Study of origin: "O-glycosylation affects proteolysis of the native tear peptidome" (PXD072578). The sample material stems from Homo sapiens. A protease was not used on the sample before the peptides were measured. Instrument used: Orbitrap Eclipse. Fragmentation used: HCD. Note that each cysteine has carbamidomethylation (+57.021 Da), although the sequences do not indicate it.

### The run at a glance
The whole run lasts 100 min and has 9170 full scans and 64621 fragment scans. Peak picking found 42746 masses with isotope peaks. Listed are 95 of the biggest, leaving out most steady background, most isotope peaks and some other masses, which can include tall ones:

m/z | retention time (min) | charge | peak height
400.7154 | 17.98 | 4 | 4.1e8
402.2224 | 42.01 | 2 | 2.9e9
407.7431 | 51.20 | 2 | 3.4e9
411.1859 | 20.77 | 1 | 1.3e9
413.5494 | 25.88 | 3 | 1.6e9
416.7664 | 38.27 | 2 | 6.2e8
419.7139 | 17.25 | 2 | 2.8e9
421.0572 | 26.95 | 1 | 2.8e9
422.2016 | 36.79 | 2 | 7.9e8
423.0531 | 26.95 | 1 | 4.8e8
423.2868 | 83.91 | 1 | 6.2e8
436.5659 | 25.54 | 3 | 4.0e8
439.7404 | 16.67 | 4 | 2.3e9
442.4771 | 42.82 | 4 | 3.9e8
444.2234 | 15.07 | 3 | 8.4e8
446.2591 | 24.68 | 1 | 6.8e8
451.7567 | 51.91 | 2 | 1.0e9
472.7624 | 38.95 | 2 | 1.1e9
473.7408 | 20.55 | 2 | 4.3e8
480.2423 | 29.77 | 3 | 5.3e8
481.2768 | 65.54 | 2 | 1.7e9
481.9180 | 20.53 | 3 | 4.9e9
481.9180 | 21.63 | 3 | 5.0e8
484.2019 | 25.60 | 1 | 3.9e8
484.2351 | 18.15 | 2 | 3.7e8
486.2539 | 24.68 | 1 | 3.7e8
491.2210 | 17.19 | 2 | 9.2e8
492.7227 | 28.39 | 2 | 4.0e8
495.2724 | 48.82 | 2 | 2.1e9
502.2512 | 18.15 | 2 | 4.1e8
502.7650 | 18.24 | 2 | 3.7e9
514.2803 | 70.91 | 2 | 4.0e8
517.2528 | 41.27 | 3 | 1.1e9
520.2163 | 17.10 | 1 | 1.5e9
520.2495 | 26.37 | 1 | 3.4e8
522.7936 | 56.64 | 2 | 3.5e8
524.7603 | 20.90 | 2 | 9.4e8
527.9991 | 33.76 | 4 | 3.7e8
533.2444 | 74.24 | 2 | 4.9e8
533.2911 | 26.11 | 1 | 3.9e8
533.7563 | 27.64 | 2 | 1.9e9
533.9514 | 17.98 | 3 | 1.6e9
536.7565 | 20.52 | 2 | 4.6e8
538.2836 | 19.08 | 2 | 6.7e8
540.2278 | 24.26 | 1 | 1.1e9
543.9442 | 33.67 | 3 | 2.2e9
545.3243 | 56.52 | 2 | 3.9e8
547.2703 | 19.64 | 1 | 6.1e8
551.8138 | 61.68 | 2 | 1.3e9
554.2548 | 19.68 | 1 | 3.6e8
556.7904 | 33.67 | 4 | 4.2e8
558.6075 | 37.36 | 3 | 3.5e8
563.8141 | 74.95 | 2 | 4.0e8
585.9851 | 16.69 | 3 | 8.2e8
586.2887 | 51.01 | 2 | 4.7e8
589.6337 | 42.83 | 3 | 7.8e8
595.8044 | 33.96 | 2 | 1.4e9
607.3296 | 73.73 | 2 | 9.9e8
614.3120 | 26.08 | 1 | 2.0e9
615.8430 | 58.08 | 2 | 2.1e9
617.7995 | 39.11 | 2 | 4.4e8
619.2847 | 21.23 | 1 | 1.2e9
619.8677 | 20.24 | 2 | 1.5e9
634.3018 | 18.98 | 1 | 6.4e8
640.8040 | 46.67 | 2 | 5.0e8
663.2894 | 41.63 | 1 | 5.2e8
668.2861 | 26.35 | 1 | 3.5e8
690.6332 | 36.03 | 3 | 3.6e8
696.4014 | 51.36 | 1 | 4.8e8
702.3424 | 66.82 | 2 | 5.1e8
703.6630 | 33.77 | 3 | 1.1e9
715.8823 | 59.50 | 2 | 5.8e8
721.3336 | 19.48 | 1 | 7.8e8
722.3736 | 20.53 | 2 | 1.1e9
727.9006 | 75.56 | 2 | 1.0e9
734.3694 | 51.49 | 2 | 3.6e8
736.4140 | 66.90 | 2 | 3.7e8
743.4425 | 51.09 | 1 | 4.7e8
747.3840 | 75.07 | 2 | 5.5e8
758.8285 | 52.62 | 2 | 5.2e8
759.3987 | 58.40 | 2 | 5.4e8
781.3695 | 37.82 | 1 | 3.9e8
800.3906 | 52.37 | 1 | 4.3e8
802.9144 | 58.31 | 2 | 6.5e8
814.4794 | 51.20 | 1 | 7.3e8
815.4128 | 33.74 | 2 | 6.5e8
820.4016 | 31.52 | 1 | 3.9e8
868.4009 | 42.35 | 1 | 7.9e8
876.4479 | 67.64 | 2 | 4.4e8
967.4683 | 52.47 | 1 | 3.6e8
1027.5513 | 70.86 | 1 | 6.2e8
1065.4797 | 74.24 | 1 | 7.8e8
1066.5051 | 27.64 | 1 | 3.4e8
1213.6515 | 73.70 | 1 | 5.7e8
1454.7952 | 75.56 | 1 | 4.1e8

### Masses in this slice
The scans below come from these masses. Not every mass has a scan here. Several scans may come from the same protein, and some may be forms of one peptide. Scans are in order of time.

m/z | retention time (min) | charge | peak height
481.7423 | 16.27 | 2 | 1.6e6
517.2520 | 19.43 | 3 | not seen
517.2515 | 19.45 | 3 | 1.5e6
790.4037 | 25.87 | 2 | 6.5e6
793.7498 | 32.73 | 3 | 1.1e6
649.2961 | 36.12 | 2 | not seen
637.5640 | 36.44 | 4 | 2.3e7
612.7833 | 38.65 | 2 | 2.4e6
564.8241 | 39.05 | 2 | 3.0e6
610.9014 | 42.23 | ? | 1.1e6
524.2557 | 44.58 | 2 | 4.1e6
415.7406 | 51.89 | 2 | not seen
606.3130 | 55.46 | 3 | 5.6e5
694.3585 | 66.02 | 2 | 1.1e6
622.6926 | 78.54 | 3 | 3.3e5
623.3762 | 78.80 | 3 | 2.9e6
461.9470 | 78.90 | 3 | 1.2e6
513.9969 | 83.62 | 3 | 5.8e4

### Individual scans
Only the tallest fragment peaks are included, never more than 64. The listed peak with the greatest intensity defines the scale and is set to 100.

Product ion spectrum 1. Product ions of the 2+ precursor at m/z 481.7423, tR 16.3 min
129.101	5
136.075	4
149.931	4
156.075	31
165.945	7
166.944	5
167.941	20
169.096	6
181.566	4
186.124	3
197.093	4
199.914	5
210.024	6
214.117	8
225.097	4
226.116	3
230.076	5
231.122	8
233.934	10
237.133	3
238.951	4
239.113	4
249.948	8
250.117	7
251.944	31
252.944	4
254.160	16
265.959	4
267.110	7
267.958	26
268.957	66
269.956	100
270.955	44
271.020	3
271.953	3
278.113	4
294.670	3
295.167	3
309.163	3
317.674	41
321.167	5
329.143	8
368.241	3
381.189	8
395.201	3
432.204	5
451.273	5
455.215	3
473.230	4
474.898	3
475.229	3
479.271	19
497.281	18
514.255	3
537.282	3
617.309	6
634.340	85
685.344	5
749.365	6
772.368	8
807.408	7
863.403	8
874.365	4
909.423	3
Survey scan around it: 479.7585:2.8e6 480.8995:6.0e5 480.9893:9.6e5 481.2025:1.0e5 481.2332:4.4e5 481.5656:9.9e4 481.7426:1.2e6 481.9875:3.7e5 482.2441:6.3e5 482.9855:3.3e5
Assignments: y1 156.075, y3 381.189, y4 537.282, y5 634.340, y5^2 317.674, y6 749.365, y7 863.403, y7^2 432.204, b2 214.117, b3 329.143, b7 807.408, y2-17 267.110, y5-17 617.309, y5-17^2 309.163, b2-17 197.093, b7-18^2 395.201, a2 186.124, precursor-17^2 473.230, internal PRPQ 479.271
Candidate sequences:
  VNDPRPQH, 0.99
Source protein: Bleomycin hydrolase (BLMH, Q13867)

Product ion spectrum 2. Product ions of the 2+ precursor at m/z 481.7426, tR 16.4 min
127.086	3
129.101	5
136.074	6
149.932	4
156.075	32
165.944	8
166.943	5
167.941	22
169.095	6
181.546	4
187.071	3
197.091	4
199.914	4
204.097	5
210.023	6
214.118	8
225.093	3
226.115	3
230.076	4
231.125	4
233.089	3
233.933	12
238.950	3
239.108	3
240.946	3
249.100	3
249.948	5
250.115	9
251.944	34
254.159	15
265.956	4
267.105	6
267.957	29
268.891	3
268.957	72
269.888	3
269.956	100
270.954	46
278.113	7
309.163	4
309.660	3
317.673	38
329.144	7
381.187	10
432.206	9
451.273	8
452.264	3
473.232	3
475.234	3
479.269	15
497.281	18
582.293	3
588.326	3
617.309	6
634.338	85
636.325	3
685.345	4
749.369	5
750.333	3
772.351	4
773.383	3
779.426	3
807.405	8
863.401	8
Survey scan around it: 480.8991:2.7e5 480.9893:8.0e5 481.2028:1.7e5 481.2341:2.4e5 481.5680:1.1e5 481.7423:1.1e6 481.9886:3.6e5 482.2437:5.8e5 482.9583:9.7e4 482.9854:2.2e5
The same precursor as scan 1 and at about the same time. Recurring here: scan 1's b7, y1, y3, y5, y5^2, y6, y7 and y7^2.
Assignments: y1 156.075, y3 381.187, y5 634.338, y5^2 317.673, y6 749.369, y7 863.401, y7^2 432.206, b2 214.118, b3 329.144, b5 582.293, b7 807.405, y2-17 267.105, y5-17 617.309, y5-17^2 309.163, b2-17 197.091, precursor-17^2 473.232, internal PRPQ 479.269
Candidate sequences:
  VNDPRPQH, 0.98
Source protein: Bleomycin hydrolase (BLMH, Q13867)

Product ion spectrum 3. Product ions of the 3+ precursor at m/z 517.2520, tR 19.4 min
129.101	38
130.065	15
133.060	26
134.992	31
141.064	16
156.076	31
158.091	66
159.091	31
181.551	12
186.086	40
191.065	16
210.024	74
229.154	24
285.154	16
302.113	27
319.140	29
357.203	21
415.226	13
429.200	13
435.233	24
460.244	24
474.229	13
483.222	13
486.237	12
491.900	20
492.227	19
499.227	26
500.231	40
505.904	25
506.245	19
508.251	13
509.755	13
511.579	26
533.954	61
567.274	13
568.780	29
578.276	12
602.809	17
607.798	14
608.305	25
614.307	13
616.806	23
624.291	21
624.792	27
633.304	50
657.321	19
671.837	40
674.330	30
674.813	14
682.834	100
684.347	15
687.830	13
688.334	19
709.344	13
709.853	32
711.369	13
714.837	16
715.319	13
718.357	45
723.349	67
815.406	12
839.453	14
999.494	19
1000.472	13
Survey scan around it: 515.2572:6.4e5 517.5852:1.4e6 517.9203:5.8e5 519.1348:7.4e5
Assignments: y1 133.060, y2 319.140, y5 711.369, y6 839.453, y7 999.494, y8^2 568.780, y9^2 633.304, y10^2 682.834, y11^2 718.357, b2 186.086, b3 285.154, b11^2 709.344, y2-17 302.113, y9-18^2 624.291, y9-17^2 624.792, y10-17^2 674.330, y11-17^2 709.853, b10-17^2 607.798, a2 158.091, precursor-17^3 511.579, imm(W) 159.091
Candidate sequences:
  NAVEHCKRHVWN, 0.99
Source protein: Prosaposin (PSAP, P07602)

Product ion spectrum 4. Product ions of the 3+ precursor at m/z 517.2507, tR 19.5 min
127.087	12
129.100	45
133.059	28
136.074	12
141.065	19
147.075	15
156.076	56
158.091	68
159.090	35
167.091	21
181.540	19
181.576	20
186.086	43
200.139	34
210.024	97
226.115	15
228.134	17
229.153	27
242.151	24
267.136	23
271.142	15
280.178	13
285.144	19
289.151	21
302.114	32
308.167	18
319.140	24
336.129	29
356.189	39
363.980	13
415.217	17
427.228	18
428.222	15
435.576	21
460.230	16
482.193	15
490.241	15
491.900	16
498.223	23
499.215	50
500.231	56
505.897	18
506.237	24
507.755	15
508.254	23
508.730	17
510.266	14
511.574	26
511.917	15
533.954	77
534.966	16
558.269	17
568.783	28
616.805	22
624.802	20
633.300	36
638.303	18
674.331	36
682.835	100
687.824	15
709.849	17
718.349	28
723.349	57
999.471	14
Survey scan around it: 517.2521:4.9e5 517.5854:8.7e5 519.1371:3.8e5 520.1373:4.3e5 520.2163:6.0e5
The same precursor as scan 3 and at about the same time. The peaks in common include scan 3's b2, y1, y2, y8^2, y9^2, y10^2 and y11^2.
Assignments: y1 133.059, y2 319.140, y5^2 356.189, y8^2 568.783, y9^2 633.300, y10^2 682.835, y11^2 718.349, b2 186.086, y2-17 302.114, y10-17^2 674.331, y11-17^2 709.849, b9-17^2 558.269, a2 158.091, precursor-17^3 511.574, imm(W) 159.090
Candidate sequences:
  NAVEHCKRHVWN, 0.99
Source protein: Prosaposin (PSAP, P07602)

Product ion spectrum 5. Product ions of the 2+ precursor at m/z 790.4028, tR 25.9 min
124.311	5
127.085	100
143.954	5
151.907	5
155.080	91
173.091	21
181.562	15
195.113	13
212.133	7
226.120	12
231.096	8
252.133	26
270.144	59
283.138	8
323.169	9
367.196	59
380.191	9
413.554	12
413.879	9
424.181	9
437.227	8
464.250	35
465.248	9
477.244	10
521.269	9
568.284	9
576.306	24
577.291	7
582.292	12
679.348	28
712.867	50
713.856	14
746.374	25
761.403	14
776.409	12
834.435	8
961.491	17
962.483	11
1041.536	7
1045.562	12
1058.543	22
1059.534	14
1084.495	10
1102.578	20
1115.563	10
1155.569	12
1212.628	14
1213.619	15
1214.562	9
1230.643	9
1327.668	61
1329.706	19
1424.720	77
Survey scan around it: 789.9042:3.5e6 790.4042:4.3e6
Assignments: none made
Candidate sequences: not identified
A peptide near this m/z would explain some peaks: GPPPQGGNKPQGPPPPG, charge 2, m/z 789.90; its peaks: b2 155.080, y2 173.091, b3 252.133, y3 270.144, y4 367.196, y5 464.250, b5 477.244, y6 521.269, b11 1058.543, b12 1115.563, y14 1327.668, y15 1424.720

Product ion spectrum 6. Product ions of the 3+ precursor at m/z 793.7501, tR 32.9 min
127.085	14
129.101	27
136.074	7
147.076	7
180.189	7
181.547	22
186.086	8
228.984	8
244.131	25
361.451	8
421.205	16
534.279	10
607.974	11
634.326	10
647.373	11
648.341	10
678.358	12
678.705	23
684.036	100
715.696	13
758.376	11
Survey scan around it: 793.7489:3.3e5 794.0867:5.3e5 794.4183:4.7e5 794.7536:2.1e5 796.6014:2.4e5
Assignments: none made
Candidate sequences: no peptide assigned

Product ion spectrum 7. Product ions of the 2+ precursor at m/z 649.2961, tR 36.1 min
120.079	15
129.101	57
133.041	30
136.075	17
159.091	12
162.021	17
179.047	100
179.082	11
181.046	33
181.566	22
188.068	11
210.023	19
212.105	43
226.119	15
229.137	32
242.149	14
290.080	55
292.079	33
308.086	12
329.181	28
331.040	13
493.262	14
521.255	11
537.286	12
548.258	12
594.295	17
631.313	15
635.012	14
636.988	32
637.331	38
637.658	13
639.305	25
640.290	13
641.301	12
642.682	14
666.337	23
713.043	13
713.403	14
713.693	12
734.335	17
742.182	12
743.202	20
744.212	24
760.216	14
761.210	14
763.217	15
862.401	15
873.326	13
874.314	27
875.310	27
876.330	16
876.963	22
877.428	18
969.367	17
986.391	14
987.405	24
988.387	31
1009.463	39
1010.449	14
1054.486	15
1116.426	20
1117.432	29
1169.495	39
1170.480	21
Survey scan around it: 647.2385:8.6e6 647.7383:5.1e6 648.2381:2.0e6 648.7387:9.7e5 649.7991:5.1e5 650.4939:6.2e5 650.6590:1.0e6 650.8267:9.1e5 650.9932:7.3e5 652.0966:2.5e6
Assignments: y4 548.258, y5 734.335, y6 862.401, y7 1009.463, y8 1169.495, precursor-18^2 640.290, imm(F) 120.079, imm(C(cam)) 133.041, imm(W) 159.091
Candidate sequences:
  KCFQWQRNM, 0.90
Source protein: Lactotransferrin (LTF, P02788)

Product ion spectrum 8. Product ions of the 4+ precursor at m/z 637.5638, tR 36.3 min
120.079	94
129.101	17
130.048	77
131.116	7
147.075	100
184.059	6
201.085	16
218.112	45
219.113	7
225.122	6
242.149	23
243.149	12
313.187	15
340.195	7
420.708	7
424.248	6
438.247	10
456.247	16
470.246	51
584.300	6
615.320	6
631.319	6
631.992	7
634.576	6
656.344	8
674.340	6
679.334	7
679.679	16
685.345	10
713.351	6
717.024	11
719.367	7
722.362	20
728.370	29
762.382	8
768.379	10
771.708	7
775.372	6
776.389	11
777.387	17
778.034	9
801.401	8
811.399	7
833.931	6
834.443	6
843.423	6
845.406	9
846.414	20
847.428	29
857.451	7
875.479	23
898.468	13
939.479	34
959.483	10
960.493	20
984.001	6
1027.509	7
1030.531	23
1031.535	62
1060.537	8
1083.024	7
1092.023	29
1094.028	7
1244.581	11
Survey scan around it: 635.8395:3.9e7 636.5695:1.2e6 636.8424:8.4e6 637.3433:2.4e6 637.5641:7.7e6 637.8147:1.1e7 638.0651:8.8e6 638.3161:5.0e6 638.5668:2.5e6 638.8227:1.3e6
Assignments: none made
Candidate sequences: no confident match

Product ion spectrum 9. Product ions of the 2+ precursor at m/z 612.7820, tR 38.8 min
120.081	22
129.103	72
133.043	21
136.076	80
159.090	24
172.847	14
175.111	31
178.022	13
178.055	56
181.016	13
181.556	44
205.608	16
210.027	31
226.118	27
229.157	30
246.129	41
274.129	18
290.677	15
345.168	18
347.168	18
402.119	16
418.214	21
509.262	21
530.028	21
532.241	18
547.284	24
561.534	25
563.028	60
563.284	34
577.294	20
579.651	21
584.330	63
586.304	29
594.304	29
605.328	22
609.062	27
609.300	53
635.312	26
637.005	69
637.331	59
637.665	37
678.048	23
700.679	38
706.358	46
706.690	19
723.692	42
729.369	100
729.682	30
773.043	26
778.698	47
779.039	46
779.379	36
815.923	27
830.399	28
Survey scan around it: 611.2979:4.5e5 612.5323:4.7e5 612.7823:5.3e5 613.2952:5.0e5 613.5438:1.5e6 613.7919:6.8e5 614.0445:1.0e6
Assignments: none made
Candidate sequences: unidentified

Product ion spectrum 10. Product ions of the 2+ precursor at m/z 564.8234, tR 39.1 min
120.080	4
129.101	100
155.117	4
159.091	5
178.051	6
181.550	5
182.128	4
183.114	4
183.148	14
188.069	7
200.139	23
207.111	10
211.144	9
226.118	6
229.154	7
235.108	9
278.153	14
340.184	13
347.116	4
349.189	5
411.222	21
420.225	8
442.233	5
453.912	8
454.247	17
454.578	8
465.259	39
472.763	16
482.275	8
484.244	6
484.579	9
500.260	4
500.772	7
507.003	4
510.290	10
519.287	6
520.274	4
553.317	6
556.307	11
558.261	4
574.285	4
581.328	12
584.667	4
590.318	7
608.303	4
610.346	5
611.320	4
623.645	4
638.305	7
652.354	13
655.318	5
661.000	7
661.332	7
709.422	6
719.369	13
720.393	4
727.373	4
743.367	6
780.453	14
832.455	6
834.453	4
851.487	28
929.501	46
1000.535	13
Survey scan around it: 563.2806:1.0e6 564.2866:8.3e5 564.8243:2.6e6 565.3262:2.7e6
Assignments: none made
Candidate sequences: no confident match

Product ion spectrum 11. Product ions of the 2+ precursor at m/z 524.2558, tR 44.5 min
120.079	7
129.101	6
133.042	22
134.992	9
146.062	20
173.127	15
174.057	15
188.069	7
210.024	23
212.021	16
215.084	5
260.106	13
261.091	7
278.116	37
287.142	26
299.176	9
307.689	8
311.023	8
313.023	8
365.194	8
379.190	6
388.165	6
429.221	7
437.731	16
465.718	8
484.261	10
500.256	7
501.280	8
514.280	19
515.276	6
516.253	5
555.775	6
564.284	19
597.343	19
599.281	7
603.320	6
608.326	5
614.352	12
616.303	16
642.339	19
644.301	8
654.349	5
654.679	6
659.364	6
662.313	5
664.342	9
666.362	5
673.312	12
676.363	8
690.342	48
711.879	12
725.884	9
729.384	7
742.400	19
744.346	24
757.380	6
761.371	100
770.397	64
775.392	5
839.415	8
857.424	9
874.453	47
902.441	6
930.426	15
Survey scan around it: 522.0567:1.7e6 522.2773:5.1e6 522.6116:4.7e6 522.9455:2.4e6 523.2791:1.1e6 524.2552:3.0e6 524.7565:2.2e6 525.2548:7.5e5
Assignments: y2 278.116, y6 761.371, y7 874.453, y7^2 437.731, b1 174.057, b2 287.142, b4 514.280, b5 642.339, b6 770.397, b7 930.426, b7^2 465.718, y2-18 260.106, y3-18 388.165, y5-17 673.312, y6-17 744.346, y7-17 857.424, y7-17^2 429.221, a1 146.062, a6 742.400, internal ARQQ 484.261, imm(C(cam)) 133.042
Candidate sequences:
  (ac)-MIARQQCV, 0.99
Source protein: Keratin, type II cytoskeletal 4 (KRT4, P19013) (or a close relative), a common contaminant

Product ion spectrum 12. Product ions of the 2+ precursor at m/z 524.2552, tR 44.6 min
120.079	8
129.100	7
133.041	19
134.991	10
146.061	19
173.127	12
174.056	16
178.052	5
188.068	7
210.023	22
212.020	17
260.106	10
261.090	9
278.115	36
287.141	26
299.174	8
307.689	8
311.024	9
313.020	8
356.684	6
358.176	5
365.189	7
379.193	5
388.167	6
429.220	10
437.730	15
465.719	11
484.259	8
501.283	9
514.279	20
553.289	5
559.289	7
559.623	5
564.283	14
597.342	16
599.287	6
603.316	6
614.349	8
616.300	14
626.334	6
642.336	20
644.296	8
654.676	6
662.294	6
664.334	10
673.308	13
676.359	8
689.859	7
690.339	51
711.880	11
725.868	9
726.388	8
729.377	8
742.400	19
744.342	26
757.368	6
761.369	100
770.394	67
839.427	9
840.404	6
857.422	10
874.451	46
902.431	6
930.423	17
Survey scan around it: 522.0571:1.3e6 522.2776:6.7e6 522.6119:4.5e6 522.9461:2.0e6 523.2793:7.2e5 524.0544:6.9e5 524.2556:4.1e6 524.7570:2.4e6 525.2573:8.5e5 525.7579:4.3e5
Same precursor as scan 11 and at about the same time. The peaks in common include scan 11's b5, b6, b7, b7^2, y2, y6, y7 and y7^2.
Assignments: y2 278.115, y6 761.369, y7 874.451, y7^2 437.730, b1 174.056, b2 287.141, b3 358.176, b4 514.279, b5 642.336, b6 770.394, b7 930.423, b7^2 465.719, y2-18 260.106, y5-17 673.308, y6-17 744.342, y7-17 857.422, y7-17^2 429.220, a1 146.061, a6 742.400, a7 902.431, internal ARQQ 484.259, imm(C(cam)) 133.041
Candidate sequences:
  (ac)-MIARQQCV, 0.99
Source protein: Keratin, type II cytoskeletal 4 (KRT4, P19013) (or a close relative), a common contaminant

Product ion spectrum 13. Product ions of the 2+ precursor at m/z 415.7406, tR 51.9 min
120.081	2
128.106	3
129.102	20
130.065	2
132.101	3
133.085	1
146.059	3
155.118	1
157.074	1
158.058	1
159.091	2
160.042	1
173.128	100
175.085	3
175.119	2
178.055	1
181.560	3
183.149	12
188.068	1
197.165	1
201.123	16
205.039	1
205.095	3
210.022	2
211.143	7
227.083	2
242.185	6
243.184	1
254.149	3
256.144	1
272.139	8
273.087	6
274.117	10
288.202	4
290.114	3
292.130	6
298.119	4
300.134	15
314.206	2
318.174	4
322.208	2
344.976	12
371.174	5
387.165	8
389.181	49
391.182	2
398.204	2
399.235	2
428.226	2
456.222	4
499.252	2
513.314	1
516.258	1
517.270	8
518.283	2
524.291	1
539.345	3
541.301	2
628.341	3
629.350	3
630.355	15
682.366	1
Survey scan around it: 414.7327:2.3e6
Assignments: none made
Candidate sequences: unidentified

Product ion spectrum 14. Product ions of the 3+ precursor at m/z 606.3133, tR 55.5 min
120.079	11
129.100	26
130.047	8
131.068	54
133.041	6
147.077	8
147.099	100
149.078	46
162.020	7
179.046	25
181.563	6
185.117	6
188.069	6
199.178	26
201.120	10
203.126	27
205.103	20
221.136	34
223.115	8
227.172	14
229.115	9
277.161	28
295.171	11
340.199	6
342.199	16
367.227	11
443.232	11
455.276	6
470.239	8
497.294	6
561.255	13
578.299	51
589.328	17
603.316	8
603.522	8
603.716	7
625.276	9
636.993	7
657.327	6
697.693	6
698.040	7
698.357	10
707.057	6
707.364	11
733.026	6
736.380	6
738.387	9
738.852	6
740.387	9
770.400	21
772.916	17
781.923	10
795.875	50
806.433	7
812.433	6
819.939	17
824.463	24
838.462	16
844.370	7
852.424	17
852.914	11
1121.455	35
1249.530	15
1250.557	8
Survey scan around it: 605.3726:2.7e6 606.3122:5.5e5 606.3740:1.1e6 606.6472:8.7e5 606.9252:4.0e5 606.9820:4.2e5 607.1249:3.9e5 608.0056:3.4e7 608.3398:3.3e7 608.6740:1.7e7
Assignments: y1 179.046, y10 1121.455, y11 1249.530, y11^2 625.276, y14^2 795.875, y15^2 852.424, b2 227.172, b3 342.199, b4 455.276, b14^2 770.400, b15^2 819.939, a2 199.178, imm(C(cam)) 133.041
Candidate sequences:
  ILDIIKGEMSRPGEVC, 0.90
Source protein: Prosaposin (PSAP, P07602)

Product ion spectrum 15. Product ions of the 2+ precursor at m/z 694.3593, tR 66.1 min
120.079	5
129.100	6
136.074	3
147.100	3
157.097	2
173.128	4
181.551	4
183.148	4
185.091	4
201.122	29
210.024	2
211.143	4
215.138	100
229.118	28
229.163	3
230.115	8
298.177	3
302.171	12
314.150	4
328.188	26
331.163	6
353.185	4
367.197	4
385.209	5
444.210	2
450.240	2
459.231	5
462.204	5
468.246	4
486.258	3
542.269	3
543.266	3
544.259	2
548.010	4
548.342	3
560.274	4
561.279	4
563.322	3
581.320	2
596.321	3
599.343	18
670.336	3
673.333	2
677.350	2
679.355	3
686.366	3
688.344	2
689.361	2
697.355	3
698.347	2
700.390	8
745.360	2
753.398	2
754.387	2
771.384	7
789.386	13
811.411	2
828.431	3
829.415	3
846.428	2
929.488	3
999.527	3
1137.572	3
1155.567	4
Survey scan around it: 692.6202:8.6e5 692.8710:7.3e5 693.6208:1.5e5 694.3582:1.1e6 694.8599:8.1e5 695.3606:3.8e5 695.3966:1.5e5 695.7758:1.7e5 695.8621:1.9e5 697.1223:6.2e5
Assignments: y2 215.138, y3 302.171, y6 599.343, y7 700.390, y8 828.431, y9 929.488, b2 229.118, b3 328.188, b4 459.231, b5 560.274, b6 688.344, b7 789.386, b9 999.527, y6-18 581.320, y8-17 811.411, b5-18 542.269, b6-18 670.336, b7-18 771.384, b11-18 1155.567, a2 201.122, internal SP-28 157.097, internal PL-28 183.148, internal SP 185.091, internal PL 211.143, internal TQ 230.115, internal PLS 298.177, internal TQT 331.163, internal PLSS 385.209, internal MTQT 462.204
Candidate sequences:
  DIVMTQTPLSSPV, 0.99
Source protein: Probable non-functional immunoglobulin kappa variable 2D-24 (IGKV2D-24, A0A075B6R9) (or a close relative)

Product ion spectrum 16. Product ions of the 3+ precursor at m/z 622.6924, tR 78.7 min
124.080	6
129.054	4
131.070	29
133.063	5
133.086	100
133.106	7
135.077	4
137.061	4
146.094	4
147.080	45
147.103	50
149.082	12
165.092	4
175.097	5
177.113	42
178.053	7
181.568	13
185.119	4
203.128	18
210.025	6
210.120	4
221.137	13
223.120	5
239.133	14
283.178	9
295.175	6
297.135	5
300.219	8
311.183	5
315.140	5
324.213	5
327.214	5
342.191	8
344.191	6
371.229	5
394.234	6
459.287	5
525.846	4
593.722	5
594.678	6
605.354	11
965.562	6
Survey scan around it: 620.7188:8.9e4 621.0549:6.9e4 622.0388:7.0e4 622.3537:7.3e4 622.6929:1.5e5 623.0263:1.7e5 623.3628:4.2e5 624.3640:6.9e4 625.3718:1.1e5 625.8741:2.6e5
Assignments: none made
Candidate sequences: no confident match

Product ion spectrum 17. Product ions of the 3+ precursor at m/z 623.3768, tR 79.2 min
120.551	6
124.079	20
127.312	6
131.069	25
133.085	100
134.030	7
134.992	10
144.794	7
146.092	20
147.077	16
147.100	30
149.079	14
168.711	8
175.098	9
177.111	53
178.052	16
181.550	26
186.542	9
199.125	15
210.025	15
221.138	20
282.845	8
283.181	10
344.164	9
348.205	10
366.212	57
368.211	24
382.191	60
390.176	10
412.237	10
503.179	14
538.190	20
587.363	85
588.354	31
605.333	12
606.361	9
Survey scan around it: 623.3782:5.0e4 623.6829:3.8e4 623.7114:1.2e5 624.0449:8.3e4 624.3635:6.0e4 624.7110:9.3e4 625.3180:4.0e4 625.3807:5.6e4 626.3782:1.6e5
Assignments: none made
Candidate sequences: unassigned

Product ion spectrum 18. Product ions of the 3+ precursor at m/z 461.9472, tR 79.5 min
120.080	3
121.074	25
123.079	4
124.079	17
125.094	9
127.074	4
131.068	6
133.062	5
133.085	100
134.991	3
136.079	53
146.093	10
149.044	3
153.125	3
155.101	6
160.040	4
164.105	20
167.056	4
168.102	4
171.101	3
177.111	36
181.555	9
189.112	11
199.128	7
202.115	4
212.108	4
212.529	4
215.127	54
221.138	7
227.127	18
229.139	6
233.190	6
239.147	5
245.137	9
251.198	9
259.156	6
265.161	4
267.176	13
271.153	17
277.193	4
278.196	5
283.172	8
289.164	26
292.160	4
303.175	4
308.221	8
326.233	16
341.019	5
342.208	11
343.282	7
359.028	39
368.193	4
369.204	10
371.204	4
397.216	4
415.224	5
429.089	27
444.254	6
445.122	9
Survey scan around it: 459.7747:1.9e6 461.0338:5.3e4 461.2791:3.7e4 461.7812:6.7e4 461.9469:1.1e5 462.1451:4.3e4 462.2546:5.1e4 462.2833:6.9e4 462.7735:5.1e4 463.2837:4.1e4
Assignments: none made
Candidate sequences: not identified

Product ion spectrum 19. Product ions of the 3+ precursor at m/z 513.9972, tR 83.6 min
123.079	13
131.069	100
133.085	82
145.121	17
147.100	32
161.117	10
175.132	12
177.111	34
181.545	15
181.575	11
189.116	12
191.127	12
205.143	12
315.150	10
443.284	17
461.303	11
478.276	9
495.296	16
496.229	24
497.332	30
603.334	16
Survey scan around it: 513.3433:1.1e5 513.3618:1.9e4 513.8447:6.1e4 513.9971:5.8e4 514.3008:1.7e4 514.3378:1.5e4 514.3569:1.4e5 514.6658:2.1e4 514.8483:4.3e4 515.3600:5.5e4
Assignments: none made
Candidate sequences: no confident match

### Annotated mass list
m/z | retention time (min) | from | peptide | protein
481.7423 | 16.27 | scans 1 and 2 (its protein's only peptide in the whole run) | VNDPRPQH | BLMH (rests on one peptide)
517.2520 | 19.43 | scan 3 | NAVEHCKRHVWN | PSAP
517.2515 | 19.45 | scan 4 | NAVEHCKRHVWN | PSAP
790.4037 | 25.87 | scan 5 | unknown | -
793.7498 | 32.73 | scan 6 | unknown | -
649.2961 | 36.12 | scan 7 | KCFQWQRNM | LTF
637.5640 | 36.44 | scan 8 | unknown | -
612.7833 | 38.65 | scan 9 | unknown | -
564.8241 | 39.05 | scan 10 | unknown | -
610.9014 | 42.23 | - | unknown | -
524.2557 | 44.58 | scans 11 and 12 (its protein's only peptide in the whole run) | (ac)-MIARQQCV | KRT4 (or a close relative), a contaminant (rests on one peptide)
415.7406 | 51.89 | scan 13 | unknown | -
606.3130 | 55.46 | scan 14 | ILDIIKGEMSRPGEVC | PSAP
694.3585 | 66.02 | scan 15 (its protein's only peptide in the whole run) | DIVMTQTPLSSPV | IGKV2D-24 (or a close relative) (rests on one peptide)
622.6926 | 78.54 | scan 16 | unknown | -
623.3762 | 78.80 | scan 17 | unknown | -
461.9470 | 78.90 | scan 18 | unknown | -
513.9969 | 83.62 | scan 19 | unknown | -

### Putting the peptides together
- Scans 3, 4 and 14: 2 peptides of Prosaposin (PSAP, P07602). These scans cover residues 117-132 and 513-524 of its 524 residues.